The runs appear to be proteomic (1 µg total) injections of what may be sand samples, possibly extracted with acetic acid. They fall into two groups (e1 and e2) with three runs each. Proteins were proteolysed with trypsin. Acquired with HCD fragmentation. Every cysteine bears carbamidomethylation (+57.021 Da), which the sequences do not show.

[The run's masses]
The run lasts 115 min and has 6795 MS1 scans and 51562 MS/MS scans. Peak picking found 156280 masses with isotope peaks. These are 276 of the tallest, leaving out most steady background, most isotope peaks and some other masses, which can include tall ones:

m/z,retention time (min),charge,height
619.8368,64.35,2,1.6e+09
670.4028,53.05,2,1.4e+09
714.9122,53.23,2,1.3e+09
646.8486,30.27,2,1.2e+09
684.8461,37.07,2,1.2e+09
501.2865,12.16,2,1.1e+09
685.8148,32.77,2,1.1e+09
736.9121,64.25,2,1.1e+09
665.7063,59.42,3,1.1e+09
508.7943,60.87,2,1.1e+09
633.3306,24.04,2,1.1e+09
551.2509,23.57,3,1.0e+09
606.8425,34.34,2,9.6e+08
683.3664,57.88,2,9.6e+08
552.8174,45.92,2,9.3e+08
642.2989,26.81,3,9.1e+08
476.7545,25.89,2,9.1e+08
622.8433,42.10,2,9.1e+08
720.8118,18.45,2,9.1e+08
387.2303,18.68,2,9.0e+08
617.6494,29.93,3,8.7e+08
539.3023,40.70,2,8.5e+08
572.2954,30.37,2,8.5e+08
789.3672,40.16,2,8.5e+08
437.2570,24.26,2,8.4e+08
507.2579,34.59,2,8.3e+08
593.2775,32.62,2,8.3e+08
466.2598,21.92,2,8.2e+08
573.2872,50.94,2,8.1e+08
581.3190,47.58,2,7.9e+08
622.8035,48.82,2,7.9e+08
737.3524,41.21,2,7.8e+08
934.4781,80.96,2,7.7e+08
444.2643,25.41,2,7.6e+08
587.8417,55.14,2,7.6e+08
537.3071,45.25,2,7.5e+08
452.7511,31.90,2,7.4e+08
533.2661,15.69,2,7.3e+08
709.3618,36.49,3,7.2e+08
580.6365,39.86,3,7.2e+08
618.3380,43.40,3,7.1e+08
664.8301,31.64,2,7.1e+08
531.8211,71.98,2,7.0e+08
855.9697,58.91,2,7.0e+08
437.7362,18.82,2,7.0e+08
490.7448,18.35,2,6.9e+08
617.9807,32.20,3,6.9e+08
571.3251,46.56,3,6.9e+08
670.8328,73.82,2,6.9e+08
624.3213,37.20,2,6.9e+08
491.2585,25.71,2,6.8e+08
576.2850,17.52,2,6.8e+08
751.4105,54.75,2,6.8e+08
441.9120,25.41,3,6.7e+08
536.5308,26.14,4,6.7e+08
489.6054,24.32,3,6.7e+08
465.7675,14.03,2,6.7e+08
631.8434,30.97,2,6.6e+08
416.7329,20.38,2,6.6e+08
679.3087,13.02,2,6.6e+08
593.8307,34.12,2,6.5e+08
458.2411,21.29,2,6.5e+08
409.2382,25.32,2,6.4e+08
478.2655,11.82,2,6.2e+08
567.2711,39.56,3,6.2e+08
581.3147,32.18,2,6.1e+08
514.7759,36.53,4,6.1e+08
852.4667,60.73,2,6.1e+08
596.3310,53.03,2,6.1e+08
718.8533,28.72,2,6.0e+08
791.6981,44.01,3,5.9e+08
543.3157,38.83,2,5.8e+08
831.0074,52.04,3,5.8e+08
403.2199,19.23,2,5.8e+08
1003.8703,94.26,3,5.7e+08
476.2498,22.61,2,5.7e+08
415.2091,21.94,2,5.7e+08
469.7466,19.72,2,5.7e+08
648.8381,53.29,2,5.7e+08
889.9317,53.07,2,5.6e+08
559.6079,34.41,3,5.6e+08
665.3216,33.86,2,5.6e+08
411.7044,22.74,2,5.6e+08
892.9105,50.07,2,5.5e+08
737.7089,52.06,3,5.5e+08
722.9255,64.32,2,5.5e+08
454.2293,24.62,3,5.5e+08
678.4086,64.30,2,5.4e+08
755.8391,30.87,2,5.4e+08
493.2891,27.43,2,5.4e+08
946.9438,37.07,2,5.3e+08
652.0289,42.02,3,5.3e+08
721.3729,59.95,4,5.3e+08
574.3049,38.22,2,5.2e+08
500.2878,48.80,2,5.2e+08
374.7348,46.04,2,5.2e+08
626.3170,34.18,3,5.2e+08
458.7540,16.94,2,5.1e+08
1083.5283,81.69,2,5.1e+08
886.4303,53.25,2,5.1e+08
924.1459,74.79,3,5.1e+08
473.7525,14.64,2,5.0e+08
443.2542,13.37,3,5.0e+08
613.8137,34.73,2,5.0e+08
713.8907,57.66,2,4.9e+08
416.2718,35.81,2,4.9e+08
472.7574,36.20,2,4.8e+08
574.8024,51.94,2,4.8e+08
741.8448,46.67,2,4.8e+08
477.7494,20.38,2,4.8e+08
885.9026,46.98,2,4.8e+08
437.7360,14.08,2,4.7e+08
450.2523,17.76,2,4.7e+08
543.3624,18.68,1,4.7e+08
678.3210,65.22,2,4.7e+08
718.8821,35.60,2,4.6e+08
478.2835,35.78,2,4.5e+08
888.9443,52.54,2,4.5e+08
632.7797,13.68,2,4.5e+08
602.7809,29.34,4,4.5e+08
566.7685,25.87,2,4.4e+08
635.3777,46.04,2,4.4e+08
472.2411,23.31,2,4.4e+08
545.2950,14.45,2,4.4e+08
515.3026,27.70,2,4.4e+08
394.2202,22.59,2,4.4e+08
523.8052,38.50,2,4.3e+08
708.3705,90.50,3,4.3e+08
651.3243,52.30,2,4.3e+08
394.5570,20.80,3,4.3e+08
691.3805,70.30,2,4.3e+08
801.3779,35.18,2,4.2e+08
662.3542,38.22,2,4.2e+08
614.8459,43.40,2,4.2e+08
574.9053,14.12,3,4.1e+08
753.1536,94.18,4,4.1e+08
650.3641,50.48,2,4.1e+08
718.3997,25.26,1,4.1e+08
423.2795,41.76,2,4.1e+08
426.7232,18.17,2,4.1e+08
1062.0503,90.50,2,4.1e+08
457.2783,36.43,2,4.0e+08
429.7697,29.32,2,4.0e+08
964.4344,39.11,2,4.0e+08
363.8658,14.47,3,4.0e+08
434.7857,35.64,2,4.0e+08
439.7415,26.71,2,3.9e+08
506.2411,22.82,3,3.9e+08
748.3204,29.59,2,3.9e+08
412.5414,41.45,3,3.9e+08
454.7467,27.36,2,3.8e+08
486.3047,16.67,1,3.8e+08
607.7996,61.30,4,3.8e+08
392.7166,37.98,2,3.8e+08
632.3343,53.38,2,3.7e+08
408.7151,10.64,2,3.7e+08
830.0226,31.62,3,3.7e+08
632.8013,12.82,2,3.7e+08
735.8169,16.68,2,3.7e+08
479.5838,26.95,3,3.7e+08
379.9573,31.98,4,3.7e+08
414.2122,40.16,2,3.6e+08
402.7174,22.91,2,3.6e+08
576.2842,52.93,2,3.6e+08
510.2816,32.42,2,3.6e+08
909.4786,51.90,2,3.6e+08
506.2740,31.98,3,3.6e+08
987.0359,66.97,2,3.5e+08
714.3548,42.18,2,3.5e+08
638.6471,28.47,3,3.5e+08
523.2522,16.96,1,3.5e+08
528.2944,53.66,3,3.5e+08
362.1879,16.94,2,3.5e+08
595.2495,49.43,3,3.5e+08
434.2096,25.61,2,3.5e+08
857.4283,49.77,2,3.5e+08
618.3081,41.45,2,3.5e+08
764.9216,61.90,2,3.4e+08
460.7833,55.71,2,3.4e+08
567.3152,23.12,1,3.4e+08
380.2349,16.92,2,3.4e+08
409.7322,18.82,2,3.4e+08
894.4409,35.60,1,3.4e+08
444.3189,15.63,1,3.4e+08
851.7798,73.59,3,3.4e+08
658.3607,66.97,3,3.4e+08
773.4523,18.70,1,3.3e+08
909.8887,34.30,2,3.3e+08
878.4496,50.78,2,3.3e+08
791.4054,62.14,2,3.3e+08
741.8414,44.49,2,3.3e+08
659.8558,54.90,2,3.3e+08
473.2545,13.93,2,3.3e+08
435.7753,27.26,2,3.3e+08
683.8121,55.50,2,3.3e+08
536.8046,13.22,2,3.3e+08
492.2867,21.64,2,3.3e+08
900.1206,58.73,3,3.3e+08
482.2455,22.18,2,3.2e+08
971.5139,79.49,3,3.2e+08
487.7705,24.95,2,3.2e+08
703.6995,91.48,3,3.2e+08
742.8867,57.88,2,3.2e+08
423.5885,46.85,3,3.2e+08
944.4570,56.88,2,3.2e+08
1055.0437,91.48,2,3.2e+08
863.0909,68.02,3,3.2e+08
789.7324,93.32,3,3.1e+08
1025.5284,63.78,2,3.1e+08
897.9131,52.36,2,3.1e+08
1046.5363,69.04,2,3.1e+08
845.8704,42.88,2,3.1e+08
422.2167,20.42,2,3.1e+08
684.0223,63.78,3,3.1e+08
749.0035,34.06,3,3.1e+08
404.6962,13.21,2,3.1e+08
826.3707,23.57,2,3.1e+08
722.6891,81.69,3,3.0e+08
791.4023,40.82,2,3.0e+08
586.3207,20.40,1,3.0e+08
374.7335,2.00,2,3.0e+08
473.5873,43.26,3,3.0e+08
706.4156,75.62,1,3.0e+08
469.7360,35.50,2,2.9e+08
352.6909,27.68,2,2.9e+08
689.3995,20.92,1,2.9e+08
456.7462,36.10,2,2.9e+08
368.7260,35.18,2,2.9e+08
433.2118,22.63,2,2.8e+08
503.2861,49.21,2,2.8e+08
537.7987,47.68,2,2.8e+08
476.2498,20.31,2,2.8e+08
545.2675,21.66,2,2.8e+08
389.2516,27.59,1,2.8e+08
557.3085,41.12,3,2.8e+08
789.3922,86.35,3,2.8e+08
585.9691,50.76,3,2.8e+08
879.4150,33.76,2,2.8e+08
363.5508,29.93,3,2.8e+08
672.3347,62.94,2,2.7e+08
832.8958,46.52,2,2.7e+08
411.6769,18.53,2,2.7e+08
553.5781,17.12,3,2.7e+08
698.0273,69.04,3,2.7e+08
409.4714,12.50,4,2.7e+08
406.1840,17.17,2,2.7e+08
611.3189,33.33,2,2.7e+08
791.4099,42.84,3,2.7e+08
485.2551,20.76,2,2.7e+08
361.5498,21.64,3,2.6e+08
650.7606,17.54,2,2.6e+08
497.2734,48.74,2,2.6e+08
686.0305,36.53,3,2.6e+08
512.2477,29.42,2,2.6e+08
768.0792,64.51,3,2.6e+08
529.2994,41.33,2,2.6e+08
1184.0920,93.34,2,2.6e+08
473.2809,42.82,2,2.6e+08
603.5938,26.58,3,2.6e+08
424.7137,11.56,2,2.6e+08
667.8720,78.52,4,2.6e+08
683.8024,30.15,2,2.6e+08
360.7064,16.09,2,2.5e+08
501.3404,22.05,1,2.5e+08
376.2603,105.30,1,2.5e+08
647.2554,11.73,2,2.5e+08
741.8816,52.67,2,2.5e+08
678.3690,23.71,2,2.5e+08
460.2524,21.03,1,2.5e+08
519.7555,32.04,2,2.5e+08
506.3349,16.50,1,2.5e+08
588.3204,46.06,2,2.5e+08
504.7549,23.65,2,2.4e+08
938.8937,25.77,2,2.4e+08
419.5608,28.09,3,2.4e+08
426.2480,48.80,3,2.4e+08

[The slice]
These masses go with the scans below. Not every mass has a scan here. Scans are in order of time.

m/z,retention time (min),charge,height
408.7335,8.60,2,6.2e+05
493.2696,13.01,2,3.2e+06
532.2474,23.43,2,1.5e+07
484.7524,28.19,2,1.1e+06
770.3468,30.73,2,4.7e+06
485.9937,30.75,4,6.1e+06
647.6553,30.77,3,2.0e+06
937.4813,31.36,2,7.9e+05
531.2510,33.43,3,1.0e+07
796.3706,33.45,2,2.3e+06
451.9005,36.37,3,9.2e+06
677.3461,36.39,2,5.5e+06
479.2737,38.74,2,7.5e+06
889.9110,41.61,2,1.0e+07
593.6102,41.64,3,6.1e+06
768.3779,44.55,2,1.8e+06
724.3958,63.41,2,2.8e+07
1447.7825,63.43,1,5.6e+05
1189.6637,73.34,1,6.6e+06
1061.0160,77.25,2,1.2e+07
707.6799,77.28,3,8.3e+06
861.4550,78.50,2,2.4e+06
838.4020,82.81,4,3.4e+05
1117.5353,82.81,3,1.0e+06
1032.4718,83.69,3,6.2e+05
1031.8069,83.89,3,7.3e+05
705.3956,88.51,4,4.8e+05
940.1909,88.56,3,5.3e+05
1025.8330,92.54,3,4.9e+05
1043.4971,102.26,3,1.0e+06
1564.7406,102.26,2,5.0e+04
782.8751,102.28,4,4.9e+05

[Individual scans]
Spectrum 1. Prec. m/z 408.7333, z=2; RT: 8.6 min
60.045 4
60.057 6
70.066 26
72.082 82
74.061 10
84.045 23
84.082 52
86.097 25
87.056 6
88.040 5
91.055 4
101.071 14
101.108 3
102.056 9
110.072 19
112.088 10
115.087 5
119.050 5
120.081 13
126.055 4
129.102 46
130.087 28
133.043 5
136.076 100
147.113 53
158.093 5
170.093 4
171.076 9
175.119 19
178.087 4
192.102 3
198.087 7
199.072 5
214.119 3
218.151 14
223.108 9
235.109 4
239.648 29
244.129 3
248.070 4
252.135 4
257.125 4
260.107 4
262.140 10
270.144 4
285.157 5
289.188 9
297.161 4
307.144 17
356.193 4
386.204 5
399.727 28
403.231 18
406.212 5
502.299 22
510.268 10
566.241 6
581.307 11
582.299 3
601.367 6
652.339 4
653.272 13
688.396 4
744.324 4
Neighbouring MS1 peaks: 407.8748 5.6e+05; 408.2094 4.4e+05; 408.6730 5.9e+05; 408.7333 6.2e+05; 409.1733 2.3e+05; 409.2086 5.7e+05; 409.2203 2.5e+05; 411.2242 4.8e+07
Peak labels: imm S (60.045) | imm V (72.082) | imm Q-17 (84.045) | imm K-17 (84.082) | imm N (87.056) | a1 (101.071) | imm K (101.108) | y1-18 (129.102) | y1-17 (130.087) | y1 (147.113) | b2-18 (198.087) | b2-17 (199.072) | y2 (218.151) | internal-NAA (257.125) | internal-VNA (285.157) | y3 (289.188) | internal-VNAA (356.193) | y4-17 (386.204) | precursor-18^2 (399.727) | y4 (403.231) | y5 (502.299) | b5-18 (510.268) | b6-18 (581.307) | y6 (601.367) | b7-18 (652.339) | y7 (688.396)
Putative peptide: QSVVNAAK (99%)

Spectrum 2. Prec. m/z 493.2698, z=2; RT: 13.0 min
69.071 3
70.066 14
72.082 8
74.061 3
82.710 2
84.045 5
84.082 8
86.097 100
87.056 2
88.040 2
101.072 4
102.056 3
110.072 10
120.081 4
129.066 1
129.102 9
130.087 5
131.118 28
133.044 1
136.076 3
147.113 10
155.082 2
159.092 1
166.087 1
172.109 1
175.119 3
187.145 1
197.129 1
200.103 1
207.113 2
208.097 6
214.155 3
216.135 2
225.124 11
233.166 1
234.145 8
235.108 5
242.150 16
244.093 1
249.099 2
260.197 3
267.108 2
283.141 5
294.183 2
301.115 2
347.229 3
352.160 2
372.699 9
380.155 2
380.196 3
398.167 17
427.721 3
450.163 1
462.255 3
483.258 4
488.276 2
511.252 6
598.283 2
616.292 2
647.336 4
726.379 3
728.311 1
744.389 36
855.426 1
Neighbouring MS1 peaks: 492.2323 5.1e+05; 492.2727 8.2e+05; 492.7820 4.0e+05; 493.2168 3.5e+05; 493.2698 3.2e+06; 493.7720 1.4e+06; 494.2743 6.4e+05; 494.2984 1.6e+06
Peak labels: imm P (70.066) | imm Q-17 (84.045) | imm K-17 (84.082) | imm L/I (86.097) | imm D (88.040) | imm Q (101.072) | y1-18 (129.102) | y1-17 (130.087) | y1 (147.113) | internal-PG (155.082) | a2 (214.155) | y2-18 (216.135) | b2-17 (225.124) | y2 (234.145) | b2 (242.150) | internal-QD (244.093) | internal-QPG (283.141) | internal-GQD (301.115) | y3 (347.229) | y7^2 (372.699) | internal-PGQD (398.167) | y8-18^2 (427.721) | y4 (462.255) | internal-PGQDI (511.252) | internal-PGQDIS (598.283) | y6 (647.336) | y7-18 (726.379) | y7 (744.389) | y8-17 (855.426)
Putative peptide: IQPGQDISK (99%)

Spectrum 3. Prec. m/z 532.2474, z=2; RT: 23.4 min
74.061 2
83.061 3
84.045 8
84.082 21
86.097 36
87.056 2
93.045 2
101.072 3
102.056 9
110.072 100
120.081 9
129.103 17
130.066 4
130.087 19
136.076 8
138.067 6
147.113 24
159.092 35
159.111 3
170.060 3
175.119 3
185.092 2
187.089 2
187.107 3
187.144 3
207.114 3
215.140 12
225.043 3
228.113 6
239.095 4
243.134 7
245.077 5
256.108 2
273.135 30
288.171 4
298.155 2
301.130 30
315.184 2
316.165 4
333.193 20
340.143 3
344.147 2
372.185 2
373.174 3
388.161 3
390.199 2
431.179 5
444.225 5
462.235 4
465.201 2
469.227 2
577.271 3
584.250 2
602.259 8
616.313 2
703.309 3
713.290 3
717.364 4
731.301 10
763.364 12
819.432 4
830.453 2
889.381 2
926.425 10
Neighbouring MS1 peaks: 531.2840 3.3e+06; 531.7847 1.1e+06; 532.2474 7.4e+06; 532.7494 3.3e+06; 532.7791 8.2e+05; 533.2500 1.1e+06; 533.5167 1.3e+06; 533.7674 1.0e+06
Peak labels: imm E-18 (84.045) | imm K-17 (84.082) | imm E (102.056) | imm H (110.072) | y1-18 (129.103) | y1-17 (130.087) | imm Y (136.076) | y1 (147.113) | imm W (159.092) | internal-SV (187.107) | internal-DE (245.077) | a2 (273.135) | b2 (301.130) | y2-18 (315.184) | y2-17 (316.165) | y2 (333.193) | internal-VDE (344.147) | b3 (388.161) | internal-SVDE (431.179) | y3-18 (444.225) | y3 (462.235) | internal-YSVD (465.201) | b5-18 (584.250) | b5 (602.259) | a6 (703.309) | b6-18 (713.290) | b6 (731.301) | y6 (763.364) | y7 (926.425)
Putative peptide: HYSVDEWK (99%)

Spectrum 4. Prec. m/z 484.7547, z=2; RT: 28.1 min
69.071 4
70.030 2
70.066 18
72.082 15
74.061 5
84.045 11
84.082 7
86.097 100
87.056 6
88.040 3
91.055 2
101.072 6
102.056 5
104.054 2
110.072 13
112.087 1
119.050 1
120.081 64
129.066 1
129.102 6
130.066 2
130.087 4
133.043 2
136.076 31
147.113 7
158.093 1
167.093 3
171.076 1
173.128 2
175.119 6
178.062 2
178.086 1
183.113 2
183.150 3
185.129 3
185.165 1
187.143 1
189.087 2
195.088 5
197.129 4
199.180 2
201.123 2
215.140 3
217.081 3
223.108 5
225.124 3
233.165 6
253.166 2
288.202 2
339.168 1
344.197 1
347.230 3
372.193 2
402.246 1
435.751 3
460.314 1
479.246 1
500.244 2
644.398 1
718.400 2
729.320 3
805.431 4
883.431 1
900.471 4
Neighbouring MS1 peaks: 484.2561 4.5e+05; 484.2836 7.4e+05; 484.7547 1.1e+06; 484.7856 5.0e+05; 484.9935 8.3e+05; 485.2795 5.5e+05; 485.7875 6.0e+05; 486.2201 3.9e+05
Peak labels: imm E-18 (84.045) | imm K-17 (84.082) | imm L/I (86.097) | imm E (102.056) | y1-18 (129.102) | y1-17 (130.087) | imm Y (136.076) | y1 (147.113) | a2 (223.108) | y3 (347.230) | y4 (460.314) | y6 (718.400) | y7 (805.431)
Putative peptide: YSEELSLK (90%)

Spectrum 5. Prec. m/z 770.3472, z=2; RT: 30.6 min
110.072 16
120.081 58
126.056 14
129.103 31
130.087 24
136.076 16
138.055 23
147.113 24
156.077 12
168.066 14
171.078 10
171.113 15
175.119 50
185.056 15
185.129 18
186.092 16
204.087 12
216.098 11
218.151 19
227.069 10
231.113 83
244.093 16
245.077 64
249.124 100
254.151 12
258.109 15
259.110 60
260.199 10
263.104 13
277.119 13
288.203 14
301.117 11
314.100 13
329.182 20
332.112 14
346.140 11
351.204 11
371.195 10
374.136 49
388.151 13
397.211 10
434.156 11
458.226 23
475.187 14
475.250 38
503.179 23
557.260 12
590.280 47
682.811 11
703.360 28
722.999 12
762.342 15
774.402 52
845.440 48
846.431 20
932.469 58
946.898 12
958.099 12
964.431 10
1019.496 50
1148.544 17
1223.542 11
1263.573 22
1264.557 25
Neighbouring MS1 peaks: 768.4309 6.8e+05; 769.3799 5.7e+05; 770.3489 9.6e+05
Peak labels: imm F (120.081) | y1-18 (129.103) | y1-17 (130.087) | y1 (147.113) | internal-AL (185.129) | internal-DQ-28 (216.098) | y2 (218.151) | internal-DE-18 (227.069) | internal-DQ (244.093) | internal-DE (245.077) | a2 (249.124) | internal-QE (258.109) | b2-18 (259.110) | internal-FD (263.104) | b2 (277.119) | internal-DES-18 (314.100) | y3-18 (329.182) | internal-DES (332.112) | internal-AALD (371.195) | b3-18 (374.136) | y4-17 (458.226) | y4 (475.250) | b4-18 (503.179) | y5 (590.280) | y6 (703.360) | y7 (774.402) | y8 (845.440) | y9 (932.469) | y10 (1019.496) | y11 (1148.544) | y12 (1263.573)
Putative peptide: EFDESSAALDQEAK (99%)

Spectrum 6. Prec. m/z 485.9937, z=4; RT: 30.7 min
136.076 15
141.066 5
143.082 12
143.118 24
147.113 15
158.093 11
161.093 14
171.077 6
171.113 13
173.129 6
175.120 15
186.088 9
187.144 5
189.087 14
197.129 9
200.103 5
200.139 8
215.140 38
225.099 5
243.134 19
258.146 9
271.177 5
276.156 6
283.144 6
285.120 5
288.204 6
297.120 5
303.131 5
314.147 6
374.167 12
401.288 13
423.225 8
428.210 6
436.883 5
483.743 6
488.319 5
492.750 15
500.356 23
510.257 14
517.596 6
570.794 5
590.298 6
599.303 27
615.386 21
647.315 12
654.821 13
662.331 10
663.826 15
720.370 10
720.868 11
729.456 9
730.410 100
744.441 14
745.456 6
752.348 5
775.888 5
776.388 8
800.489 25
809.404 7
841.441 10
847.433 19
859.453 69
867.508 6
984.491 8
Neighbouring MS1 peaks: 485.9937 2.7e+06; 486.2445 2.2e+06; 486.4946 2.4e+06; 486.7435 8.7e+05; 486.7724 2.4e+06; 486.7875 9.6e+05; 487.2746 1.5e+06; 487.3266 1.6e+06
Peak labels: y1 (147.113) | a2 (161.093) | b2-18 (171.077) | b2 (189.087) | y2-18 (258.146) | y2 (276.156) | b3-18 (285.120) | b3 (303.131) | internal-NAQ (314.147) | b4 (374.167) | y3 (423.225) | y8-18^2 (483.743) | y8^2 (492.750) | y4 (510.257) | y10^2 (570.794) | y11-18^2 (590.298) | y11^2 (599.303) | y5 (647.315) | y12-18^2 (654.821) | y12^2 (663.826) | y13^2 (720.370) | y13^2 13C (720.868) | y14-17^2 (775.888) | y14-17^2 13C (776.388) | y7 (847.433) | y8 (984.491)
Putative peptide: STNAQLEGGVHSLHSFEK (99%)
Likely co-fragmented peptide: IEDDVIIR (2+, m/z 486.77): y1 (175.120) | b2 (243.134) | y2 (288.204) | y3 (401.288) | y4 (500.356) | y5 (615.386) | y6 (730.410) | y7 (859.453)

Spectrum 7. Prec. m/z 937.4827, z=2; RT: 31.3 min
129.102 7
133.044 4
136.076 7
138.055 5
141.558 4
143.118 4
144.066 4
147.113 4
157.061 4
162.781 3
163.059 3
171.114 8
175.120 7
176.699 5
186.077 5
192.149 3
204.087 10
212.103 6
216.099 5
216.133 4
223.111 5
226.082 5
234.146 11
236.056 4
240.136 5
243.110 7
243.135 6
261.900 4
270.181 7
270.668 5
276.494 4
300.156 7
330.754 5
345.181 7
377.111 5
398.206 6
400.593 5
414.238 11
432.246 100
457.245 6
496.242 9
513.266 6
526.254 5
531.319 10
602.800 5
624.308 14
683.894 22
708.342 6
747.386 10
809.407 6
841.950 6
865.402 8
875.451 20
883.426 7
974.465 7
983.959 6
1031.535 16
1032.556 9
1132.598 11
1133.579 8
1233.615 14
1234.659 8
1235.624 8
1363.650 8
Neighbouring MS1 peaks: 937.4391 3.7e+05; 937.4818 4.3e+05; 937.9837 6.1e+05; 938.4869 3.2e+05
Peak labels: a2 (129.102) | internal-GL-28 (143.118) | y1 (147.113) | internal-GL (171.114) | internal-GAS (216.099) | y2-18 (216.133) | y2 (234.146) | internal-NQ (243.110) | internal-LE (243.135) | b3 (270.181) | internal-GLE (300.156) | y4-18 (414.238) | y4 (432.246) | b5-17 (496.242) | b5 (513.266) | y5 (531.319) | b6-17 (624.308) | y7 (747.386) | y9 (875.451) | b9-17 (883.426) | y11 (1031.535) | y12 (1132.598) | y13 (1233.615)
Putative peptide: VGLENQTTGVGASEVPTSK (99%)

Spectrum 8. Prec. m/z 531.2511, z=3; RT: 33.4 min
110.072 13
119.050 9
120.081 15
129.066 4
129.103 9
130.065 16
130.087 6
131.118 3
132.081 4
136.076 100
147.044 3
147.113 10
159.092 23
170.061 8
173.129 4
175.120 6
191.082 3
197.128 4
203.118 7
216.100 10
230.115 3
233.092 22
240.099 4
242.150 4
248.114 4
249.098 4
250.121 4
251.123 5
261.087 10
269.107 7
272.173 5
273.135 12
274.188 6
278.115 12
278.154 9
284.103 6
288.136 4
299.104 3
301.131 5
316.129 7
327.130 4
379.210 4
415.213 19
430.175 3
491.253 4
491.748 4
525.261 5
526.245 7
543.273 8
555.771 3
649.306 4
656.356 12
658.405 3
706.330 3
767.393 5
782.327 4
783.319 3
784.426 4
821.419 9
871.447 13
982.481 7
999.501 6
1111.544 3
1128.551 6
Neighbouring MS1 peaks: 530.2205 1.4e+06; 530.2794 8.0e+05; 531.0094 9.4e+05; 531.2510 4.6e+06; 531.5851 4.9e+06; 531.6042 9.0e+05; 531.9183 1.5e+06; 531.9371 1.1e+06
Peak labels: imm H (110.072) | y1-18 (129.103) | y1-17 (130.087) | imm Y (136.076) | y1 (147.113) | imm W (159.092) | internal-QS (216.100) | internal-QL (242.150) | a2 (250.121) | b2-17 (261.087) | internal-HM (269.107) | internal-NW-28 (273.135) | b2 (278.115) | y2 (278.154) | internal-WE-28 (288.136) | internal-NW (301.131) | internal-WE (316.129) | internal-LQH (379.210) | y3 (415.213) | internal-NWE (430.175) | y8-18^2 (491.253) | y8-17^2 (491.748) | y4-18 (525.261) | y4-17 (526.245) | y4 (543.273) | y9-18^2 (555.771) | y10-17^2 (649.306) | y5 (656.356) | y11-17^2 (706.330) | y6-17 (767.393) | y7 (871.447) | y8-17 (982.481) | y8 (999.501) | y9 (1128.551)
Putative peptide: YNWEQSQLQHMK (99%)

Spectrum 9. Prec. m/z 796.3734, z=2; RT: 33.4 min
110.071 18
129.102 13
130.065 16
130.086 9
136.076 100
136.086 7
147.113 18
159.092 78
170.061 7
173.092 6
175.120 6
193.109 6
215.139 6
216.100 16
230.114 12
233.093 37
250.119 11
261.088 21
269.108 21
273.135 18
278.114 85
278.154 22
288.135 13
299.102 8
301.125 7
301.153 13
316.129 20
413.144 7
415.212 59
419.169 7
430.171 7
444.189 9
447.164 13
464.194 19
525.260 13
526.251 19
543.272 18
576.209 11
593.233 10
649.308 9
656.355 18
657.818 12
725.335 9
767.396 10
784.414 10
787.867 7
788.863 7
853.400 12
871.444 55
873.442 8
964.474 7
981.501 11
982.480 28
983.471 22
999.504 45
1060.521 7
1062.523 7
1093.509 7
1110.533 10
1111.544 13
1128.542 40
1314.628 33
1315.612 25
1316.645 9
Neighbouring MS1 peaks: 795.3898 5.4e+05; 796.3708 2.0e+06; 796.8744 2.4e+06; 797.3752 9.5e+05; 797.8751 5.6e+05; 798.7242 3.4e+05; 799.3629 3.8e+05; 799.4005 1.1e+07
The same neutral mass as scan 8, at another charge and at about the same time. Recurring here: scan 8's y1, y2, y3, y4, y5, y7, y8 and y9.
Peak labels: imm H (110.071) | y1-18 (129.102) | y1-17 (130.086) | imm Y (136.076) | y1 (147.113) | imm W (159.092) | internal-QS (216.100) | a2 (250.119) | b2-17 (261.088) | internal-HM (269.108) | b2 (278.114) | y2 (278.154) | internal-WE-28 (288.135) | internal-WE (316.129) | y3 (415.212) | internal-NWE (430.171) | internal-WEQ (444.189) | b3-17 (447.164) | b3 (464.194) | y4-18 (525.260) | y4 (543.272) | b4-17 (576.209) | b4 (593.233) | y10-17^2 (649.308) | y5 (656.355) | y10^2 (657.818) | y6 (784.414) | y7 (871.444) | y8-18 (981.501) | y8-17 (982.480) | y8 (999.504) | y9-18 (1110.533) | y9-18 13C (1111.544) | y9 (1128.542) | y10 (1314.628)
Putative peptide: YNWEQSQLQHMK (99%)

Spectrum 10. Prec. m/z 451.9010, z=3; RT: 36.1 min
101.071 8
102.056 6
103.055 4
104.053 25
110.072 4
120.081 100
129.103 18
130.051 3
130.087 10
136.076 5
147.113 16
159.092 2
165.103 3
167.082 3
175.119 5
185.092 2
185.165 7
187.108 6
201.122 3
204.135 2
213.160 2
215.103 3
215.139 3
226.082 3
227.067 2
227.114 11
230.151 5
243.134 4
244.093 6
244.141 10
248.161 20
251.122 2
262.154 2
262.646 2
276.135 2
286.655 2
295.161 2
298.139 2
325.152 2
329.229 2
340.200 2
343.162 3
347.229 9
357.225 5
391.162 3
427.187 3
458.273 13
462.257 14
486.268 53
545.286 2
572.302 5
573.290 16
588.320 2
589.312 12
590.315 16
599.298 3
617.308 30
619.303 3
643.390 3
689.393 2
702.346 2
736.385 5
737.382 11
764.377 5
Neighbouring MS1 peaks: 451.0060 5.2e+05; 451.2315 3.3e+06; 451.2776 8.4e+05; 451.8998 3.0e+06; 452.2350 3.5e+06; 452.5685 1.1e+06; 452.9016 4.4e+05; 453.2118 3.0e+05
Peak labels: imm Q (101.071) | imm E (102.056) | imm M (104.053) | imm F (120.081) | y1-18 (129.103) | y1-17 (130.087) | y1 (147.113) | internal-DV-28 (187.108) | internal-VT (201.122) | internal-DV (215.103) | internal-LE-28 (215.139) | b2-17 (227.114) | y2-18 (230.151) | internal-LE (243.134) | internal-QD (244.093) | b2 (244.141) | y2 (248.161) | internal-FQ (276.135) | y5-18^2 (286.655) | a3 (329.229) | b3-17 (340.200) | internal-QDV (343.162) | y3 (347.229) | b3 (357.225) | internal-FQD (391.162) | a4 (458.273) | y4 (462.257) | b4 (486.268) | y5-18 (572.302) | y5-17 (573.290) | a5 (589.312) | y5 (590.315) | b5-18 (599.298) | b5 (617.308) | a6 (736.385) | y6 (737.382) | b6 (764.377)
Putative peptide: SRLEMFQDVTK (99%)

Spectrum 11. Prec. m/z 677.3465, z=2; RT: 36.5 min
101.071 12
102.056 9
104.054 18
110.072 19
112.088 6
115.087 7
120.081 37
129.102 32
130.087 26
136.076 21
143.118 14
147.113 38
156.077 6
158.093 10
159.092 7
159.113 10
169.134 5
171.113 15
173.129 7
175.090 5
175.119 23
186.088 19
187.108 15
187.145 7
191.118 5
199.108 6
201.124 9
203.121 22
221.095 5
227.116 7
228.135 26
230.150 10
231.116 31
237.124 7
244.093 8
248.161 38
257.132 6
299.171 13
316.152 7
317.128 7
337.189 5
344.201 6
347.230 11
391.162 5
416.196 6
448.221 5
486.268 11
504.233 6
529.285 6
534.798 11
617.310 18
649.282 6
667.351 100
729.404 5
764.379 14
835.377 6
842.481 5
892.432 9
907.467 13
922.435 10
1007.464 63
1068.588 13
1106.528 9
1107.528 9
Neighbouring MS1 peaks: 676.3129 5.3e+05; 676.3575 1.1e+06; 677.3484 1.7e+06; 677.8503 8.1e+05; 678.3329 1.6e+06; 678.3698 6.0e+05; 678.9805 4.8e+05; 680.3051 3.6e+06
Same neutral mass as scan 10, at another charge and at about the same time. Recurring here: scan 10's b4, b5, b6, y1, y2 and y3.
Peak labels: imm Q (101.071) | imm E (102.056) | imm M (104.054) | imm R-17 (112.088) | imm F (120.081) | y1-18 (129.102) | y1-17 (130.087) | y1 (147.113) | b2-17 (227.116) | y2-18 (230.150) | y2 (248.161) | internal-DVT (316.152) | y3 (347.230) | internal-FQD (391.162) | b4 (486.268) | b8^2 (504.233) | b5 (617.310) | b6 (764.379) | b7 (892.432) | b8 (1007.464) | b9 (1106.528) | b9 13C (1107.528)
Putative peptide: SRLEMFQDVTK (99%)

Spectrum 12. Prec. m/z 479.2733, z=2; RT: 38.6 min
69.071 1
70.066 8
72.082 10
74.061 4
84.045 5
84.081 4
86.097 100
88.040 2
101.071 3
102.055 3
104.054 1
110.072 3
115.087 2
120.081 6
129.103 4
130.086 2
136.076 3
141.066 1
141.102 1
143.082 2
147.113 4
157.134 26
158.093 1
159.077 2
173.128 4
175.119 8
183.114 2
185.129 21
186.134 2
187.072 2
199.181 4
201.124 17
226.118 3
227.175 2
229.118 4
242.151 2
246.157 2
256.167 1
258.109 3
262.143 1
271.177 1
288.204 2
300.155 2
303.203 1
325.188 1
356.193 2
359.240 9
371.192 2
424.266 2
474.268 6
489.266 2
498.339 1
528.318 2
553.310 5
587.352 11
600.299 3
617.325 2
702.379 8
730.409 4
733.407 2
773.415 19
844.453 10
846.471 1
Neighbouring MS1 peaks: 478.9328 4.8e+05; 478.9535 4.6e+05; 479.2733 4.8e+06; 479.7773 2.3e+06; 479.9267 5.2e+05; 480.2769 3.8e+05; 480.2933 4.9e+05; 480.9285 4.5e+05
Peak labels: imm L/I (86.097) | imm D (88.040) | internal-AA-28 (115.087) | internal-AA (143.082) | a2 (157.134) | y1-17 (158.093) | internal-AD-28 (159.077) | y1 (175.119) | b2 (185.129) | b2 13C (186.134) | internal-AD (187.072) | internal-DL-28 (201.124) | internal-DL (229.118) | b3 (256.167) | internal-AAD (258.109) | y2-17 (271.177) | y2 (288.204) | internal-ADL (300.155) | y3 (359.240) | b4 (371.192) | y4 (474.268) | y5 (587.352) | y6 (702.379) | y7 (773.415) | y8 (844.453)
Putative peptide: LAADLDALR (99%)

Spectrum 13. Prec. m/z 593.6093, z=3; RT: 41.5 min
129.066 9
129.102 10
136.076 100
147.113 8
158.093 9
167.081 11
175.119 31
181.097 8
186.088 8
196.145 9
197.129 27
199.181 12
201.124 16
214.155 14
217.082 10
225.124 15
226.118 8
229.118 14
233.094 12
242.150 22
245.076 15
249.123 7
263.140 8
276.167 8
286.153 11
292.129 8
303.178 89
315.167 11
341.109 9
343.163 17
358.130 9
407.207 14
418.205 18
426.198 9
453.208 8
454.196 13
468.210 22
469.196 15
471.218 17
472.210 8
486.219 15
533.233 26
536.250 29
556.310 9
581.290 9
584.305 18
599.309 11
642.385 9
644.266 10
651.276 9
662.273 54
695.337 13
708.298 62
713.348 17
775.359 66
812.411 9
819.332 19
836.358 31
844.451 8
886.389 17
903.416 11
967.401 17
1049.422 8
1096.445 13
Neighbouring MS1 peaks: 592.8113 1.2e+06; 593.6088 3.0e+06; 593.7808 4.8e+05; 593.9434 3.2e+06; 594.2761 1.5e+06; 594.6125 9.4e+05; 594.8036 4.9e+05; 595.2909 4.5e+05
Peak labels: y1-17 (158.093) | y1 (175.119) | a2 (214.155) | b2-17 (225.124) | b2 (242.150) | y2 (276.167) | internal-GGDI (343.163) | y3 (407.207) | b5-18 (453.208) | b5-17 (454.196) | b5 (471.218) | y4 (536.250) | a6 (556.310) | b6 (584.305) | y5 (651.276) | y6 (708.298) | b8 (812.411) | y7-17 (819.332) | y7 (836.358) | y8 (967.401) | y9 (1096.445)
Putative peptide: IQGGDIVEMQGDEMTR (99%)

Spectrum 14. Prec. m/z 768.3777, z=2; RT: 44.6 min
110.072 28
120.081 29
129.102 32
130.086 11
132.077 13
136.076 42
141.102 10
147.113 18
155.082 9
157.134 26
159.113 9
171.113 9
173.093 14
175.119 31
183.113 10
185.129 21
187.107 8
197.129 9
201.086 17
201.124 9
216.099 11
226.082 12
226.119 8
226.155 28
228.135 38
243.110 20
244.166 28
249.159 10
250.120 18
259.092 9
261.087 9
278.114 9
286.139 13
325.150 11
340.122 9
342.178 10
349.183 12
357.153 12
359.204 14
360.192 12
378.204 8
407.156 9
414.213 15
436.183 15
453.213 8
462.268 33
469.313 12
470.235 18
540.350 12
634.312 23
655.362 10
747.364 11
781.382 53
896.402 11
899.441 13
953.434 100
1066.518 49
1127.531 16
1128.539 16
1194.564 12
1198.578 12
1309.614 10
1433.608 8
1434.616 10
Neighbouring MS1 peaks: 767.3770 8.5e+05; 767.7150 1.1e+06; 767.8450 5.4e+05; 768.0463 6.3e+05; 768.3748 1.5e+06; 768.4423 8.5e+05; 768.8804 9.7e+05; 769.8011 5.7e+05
Peak labels: imm F (120.081) | y1 (175.119) | b2 (228.135) | internal-LGD (286.139) | b3-17 (325.150) | b3 (342.178) | y3 (349.183) | internal-NNQ (357.153) | b4-17 (453.213) | y4 (462.268) | b4 (470.235) | y6 (634.312) | y7 (781.382) | y8 (896.402) | y9 (953.434) | y10 (1066.518) | y11 (1194.564)
Putative peptide: INNQLGDFGDISSR (99%)

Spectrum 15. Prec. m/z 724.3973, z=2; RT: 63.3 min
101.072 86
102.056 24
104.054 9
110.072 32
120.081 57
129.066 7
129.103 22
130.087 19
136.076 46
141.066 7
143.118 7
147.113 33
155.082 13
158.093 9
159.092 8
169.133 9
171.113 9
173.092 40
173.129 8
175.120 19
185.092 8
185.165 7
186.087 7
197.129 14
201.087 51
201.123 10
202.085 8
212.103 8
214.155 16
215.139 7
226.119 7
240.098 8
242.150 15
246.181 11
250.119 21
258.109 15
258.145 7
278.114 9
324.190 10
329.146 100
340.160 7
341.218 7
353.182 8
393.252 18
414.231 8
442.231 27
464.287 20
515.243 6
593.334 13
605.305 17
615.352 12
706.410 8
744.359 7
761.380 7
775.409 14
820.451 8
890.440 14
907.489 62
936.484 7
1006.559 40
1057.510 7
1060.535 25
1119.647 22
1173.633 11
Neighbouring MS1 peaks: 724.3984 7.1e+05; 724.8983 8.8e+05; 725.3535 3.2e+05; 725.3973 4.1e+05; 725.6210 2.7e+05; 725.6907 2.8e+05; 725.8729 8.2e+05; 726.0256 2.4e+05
Peak labels: imm Q (101.072) | imm E (102.056) | imm F (120.081) | y1-18 (129.103) | y1-17 (130.087) | y1 (147.113) | a2 (173.092) | b2 (201.087) | internal-SN (202.085) | internal-QL-28 (214.155) | internal-EQ-18 (240.098) | internal-QL (242.150) | y2 (246.181) | internal-EQ (258.109) | b3 (329.146) | internal-QLV (341.218) | y3 (393.252) | b4 (442.231) | y4 (464.287) | y5 (593.334) | y11-18^2 (615.352) | y6 (706.410) | y7 (820.451) | y8 (907.489) | y9 (1006.559) | y10 (1119.647)
Putative peptide: AEQLVSNLEAFVK (99%)

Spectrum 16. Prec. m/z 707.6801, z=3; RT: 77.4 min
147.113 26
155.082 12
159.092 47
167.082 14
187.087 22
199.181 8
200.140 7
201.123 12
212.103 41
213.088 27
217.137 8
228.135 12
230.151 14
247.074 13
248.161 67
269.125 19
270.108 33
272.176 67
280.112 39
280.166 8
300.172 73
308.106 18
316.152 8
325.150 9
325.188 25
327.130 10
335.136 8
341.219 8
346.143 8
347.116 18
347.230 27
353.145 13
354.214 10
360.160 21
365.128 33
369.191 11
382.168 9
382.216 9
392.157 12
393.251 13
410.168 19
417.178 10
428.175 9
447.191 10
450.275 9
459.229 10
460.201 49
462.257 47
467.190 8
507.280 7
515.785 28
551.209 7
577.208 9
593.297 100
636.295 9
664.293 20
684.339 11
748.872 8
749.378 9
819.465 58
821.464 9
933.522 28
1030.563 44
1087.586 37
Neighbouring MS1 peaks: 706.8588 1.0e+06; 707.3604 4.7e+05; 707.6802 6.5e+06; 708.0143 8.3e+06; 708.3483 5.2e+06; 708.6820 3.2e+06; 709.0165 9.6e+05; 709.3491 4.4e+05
Peak labels: y1 (147.113) | internal-GP (155.082) | imm W (159.092) | internal-NL-28 (200.140) | internal-VT (201.123) | internal-PN (212.103) | internal-PD (213.088) | internal-NL (228.135) | y2-18 (230.151) | internal-MD (247.074) | y2 (248.161) | internal-GPN (269.125) | internal-GPD (270.108) | a2 (272.176) | internal-CF-28 (280.112) | b2 (300.172) | internal-CF (308.106) | internal-DVT (316.152) | internal-PNL (325.188) | internal-GPDG (327.130) | internal-NLL (341.219) | internal-MDV (346.143) | internal-WC (347.116) | y3 (347.230) | internal-LMD (360.160) | internal-CFG (365.128) | internal-FGPD (417.178) | internal-PDGTG (428.175) | internal-MDVT (447.191) | internal-LMDV (459.229) | b3 (460.201) | y4 (462.257) | y9^2 (515.785) | internal-WCFG (551.209) | y5 (593.297) | a5 (636.295) | b5 (664.293) | internal-PNLLMD (684.339) | y15-18^2 (748.872) | y15-18^2 13C (749.378) | y7 (819.465) | y9 (1030.563) | y10 (1087.586)
Putative peptide: IWCFGPDGTGPNLLMDVTK (99%)

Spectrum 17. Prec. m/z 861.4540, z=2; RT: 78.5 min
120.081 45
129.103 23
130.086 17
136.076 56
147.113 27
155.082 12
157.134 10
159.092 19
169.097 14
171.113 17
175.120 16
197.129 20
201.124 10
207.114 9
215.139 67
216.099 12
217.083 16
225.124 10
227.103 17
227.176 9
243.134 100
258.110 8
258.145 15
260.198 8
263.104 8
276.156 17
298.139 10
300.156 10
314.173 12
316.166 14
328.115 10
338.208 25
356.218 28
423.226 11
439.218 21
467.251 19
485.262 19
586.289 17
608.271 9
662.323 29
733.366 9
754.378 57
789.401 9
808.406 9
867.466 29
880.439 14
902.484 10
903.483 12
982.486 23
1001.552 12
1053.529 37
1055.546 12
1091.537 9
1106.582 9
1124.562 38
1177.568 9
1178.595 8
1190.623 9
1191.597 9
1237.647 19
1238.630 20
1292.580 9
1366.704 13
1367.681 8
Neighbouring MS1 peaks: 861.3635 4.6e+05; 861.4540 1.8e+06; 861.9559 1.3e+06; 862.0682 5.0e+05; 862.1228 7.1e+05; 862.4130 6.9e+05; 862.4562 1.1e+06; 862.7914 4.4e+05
Peak labels: imm F (120.081) | y1-18 (129.103) | y1-17 (130.086) | imm Y (136.076) | y1 (147.113) | internal-PA (169.097) | a2 (215.139) | b2-18 (225.124) | internal-LL (227.176) | b2 (243.134) | internal-AAD (258.110) | y2-18 (258.145) | y2 (276.156) | internal-ADL (300.156) | internal-ELA (314.173) | internal-PAF (316.166) | b3-18 (338.208) | b3 (356.218) | y3 (439.218) | b4-18 (467.251) | b4 (485.262) | y4 (586.289) | internal-PAFYE (608.271) | y6 (754.378) | y7 (867.466) | y8 (982.486) | y9 (1053.529) | y10 (1124.562) | y11 (1237.647) | y12 (1366.704)
Putative peptide: ELLELAADLPAFYEK (99%)

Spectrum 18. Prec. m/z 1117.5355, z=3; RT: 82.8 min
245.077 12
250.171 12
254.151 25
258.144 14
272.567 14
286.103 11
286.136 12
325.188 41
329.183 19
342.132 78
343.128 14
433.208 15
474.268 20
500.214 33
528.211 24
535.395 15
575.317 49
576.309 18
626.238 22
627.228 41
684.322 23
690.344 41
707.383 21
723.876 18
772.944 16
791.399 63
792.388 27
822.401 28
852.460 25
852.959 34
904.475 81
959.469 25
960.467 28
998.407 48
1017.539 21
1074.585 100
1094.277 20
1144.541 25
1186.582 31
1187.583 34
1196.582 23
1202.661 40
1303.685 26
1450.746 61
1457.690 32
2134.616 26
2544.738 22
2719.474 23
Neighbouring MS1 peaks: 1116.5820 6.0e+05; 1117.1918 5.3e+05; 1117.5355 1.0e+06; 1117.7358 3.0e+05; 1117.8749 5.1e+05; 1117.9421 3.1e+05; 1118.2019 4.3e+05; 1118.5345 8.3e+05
Peak labels: internal-DE (245.077) | internal-PGV (254.151) | y3-17 (329.183) | y4 (474.268) | y5 (575.317) | b6-18 (626.238) | b6-17 (627.228) | y6 (690.344) | y7 (791.399) | y16^2 (852.460) | y16^2 13C (852.959) | y8 (904.475) | b9-17 (998.407) | y9 (1017.539) | y10 (1074.585) | y11 (1202.661) | y12 (1303.685) | y13 (1450.746)
Putative peptide: QVGDEDLEEMIESGNPGVFTQGIITDTQQAK with an M+1 precursor (85%)

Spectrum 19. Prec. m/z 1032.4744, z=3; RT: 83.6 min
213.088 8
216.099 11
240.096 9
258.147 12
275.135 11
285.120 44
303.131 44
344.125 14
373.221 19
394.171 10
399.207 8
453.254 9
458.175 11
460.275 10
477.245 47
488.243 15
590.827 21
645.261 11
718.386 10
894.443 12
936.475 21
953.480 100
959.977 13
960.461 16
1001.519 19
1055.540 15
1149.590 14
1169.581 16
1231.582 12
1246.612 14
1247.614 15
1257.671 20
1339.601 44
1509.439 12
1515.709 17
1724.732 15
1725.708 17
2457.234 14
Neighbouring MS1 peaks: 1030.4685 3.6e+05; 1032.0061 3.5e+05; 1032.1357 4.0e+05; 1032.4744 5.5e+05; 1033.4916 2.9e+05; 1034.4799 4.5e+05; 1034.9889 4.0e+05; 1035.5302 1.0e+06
Peak labels: internal-DP (213.088) | internal-NT (216.099) | a3 (275.135) | b3-18 (285.120) | b3 (303.131) | y3 (373.221) | y8^2 (477.245) | y4 (488.243) | y8 (953.480) | y17^2 (959.977) | y23^2 (1339.601)
Putative peptide: SNTIPMDN[Deamidated]WDFLGMSAIMDPPRDDTPR with an M+2 precursor (40%); else SNTIPMDNWDFLGMSAIMDPPRDDTPR with an M+3 precursor (20%)
Either deamidation, or the instrument picked a heavier isotope.

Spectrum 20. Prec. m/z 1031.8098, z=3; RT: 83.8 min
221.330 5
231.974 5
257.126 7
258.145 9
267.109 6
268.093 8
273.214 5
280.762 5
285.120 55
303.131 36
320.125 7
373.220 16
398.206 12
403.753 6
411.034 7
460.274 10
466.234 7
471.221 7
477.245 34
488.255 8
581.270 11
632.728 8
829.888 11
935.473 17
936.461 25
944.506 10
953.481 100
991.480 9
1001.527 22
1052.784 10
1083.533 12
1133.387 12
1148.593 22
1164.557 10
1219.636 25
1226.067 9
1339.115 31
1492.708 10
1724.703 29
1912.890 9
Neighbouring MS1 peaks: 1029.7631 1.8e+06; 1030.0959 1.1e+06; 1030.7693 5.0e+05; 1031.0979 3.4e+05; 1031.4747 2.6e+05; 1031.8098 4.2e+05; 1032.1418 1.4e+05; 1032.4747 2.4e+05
Peak labels: b3-18 (285.120) | b3 (303.131) | y3 (373.220) | b4-18 (398.206) | y4-17 (471.221) | y8^2 (477.245) | y4 (488.255) | internal-PPRDD (581.270) | y15^2 (829.888) | y8-18 (935.473) | y8-17 (936.461) | y8 (953.481) | y23^2 (1339.115)
Putative peptide: SNTIPMDNWDFLGMSAIMDPPRDDTPR with an M+1 precursor (60%)

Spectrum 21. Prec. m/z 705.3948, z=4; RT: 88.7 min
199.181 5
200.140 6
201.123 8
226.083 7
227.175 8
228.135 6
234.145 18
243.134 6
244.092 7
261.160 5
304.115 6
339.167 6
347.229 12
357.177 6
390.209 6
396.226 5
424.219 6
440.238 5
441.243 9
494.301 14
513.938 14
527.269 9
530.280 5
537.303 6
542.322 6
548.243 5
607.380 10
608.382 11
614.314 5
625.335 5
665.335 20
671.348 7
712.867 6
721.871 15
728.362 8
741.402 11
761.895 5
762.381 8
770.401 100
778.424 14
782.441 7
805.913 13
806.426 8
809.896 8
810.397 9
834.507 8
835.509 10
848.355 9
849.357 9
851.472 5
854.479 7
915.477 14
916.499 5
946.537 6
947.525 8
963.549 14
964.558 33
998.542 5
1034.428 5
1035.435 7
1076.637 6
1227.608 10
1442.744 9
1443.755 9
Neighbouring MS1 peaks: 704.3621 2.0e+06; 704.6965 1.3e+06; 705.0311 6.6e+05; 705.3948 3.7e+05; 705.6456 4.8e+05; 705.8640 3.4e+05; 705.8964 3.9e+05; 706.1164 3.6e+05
Peak labels: internal-IL-28 (199.181) | internal-NI-28 (200.140) | internal-SI (201.123) | internal-IL (227.175) | internal-NI (228.135) | internal-EL (243.134) | internal-IF (261.160) | y4 (390.209) | b5-17 (424.219) | b5 (441.243) | y14^3 (513.938) | b6-17 (537.303) | y11-17^2 (614.314) | y6 (665.335) | y13-18^2 (712.867) | y13^2 (721.871) | y14-17^2 (761.895) | y14^2 (770.401) | y7 (778.424) | b8 (782.441) | y15^2 (805.913) | b9-18 (851.472) | y8 (915.477) | y26^3 (916.499) | b10-18 (964.558) | y11-17 (1227.608) | y13 (1442.744) | y13 13C (1443.755)
Putative peptide: AAANILIDSILLAPPTSELHIFQGSAR (90%)
Likely co-fragmented peptide: AAYNQNADWIENLLFLSK (3+, m/z 704.03): y2 (234.145) | y3 (347.229) | b5 (548.243) | y5 (607.380) | y7 (834.507) | b8 (848.355) | y8 (963.549) | b9 (1034.428) | y9 (1076.637)

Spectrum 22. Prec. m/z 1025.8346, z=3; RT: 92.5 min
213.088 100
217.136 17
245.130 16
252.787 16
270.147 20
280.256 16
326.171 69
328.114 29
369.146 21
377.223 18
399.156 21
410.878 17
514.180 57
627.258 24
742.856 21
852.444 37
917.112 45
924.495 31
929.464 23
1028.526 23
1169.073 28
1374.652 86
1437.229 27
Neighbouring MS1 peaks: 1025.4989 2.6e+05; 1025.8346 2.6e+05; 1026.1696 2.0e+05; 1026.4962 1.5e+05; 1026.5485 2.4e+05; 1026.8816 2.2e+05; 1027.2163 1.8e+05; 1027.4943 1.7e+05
Peak labels: no ion series assigned
Putative peptide: unknown

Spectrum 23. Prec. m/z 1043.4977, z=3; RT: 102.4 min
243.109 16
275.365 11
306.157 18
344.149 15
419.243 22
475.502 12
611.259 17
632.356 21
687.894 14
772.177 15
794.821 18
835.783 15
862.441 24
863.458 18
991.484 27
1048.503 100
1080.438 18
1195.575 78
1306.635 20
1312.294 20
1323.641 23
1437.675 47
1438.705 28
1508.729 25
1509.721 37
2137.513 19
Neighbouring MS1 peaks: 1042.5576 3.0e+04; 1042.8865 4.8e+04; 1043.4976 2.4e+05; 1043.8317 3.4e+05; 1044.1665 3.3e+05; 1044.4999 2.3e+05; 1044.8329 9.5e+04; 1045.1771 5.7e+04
Peak labels: internal-NQ (243.109) | y2 (306.157) | y3 (419.243) | y5 (632.356) | y7 (862.441) | y8 (991.484) | y9 (1048.503) | b10 (1080.438) | y10 (1195.575) | b12 (1306.635) | y11 (1323.641) | y12 (1437.675) | y13 (1508.729) | y13 13C (1509.721)
Putative peptide: GFSTDTQLDDIIQWANQFGETENVLMR (90%)

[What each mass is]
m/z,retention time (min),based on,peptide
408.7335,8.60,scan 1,QSVVNAAK
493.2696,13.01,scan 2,IQPGQDISK
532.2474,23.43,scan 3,HYSVDEWK
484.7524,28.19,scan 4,YSEELSLK
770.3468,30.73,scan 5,EFDESSAALDQEAK
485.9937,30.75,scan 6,STNAQLEGGVHSLHSFEK
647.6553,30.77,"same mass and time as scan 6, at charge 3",STNAQLEGGVHSLHSFEK
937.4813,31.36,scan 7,VGLENQTTGVGASEVPTSK
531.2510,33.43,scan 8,YNWEQSQLQHMK
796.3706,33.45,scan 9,YNWEQSQLQHMK
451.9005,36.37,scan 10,SRLEMFQDVTK
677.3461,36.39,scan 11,SRLEMFQDVTK
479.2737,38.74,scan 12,LAADLDALR
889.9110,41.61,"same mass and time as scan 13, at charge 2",IQGGDIVEMQGDEMTR
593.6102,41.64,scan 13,IQGGDIVEMQGDEMTR
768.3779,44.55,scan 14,INNQLGDFGDISSR
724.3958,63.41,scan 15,AEQLVSNLEAFVK
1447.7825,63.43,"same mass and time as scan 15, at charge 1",AEQLVSNLEAFVK
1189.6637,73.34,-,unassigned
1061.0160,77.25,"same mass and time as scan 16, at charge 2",IWCFGPDGTGPNLLMDVTK
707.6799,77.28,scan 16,IWCFGPDGTGPNLLMDVTK
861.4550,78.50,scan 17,ELLELAADLPAFYEK
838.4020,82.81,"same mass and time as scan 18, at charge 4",QVGDEDLEEMIESGNPGVFTQGIITDTQQAK with an M+1 precursor
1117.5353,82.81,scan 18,QVGDEDLEEMIESGNPGVFTQGIITDTQQAK with an M+1 precursor
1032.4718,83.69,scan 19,SNTIPMDN[Deamidated]WDFLGMSAIMDPPRDDTPR with an M+2 precursor (only a guess)
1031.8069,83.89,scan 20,SNTIPMDNWDFLGMSAIMDPPRDDTPR with an M+1 precursor (uncertain)
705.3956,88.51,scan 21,AAANILIDSILLAPPTSELHIFQGSAR
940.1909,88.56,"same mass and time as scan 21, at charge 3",AAANILIDSILLAPPTSELHIFQGSAR
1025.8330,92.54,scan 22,unassigned
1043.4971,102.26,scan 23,GFSTDTQLDDIIQWANQFGETENVLMR
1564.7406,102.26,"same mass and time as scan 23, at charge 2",GFSTDTQLDDIIQWANQFGETENVLMR
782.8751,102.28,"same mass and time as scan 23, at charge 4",GFSTDTQLDDIIQWANQFGETENVLMR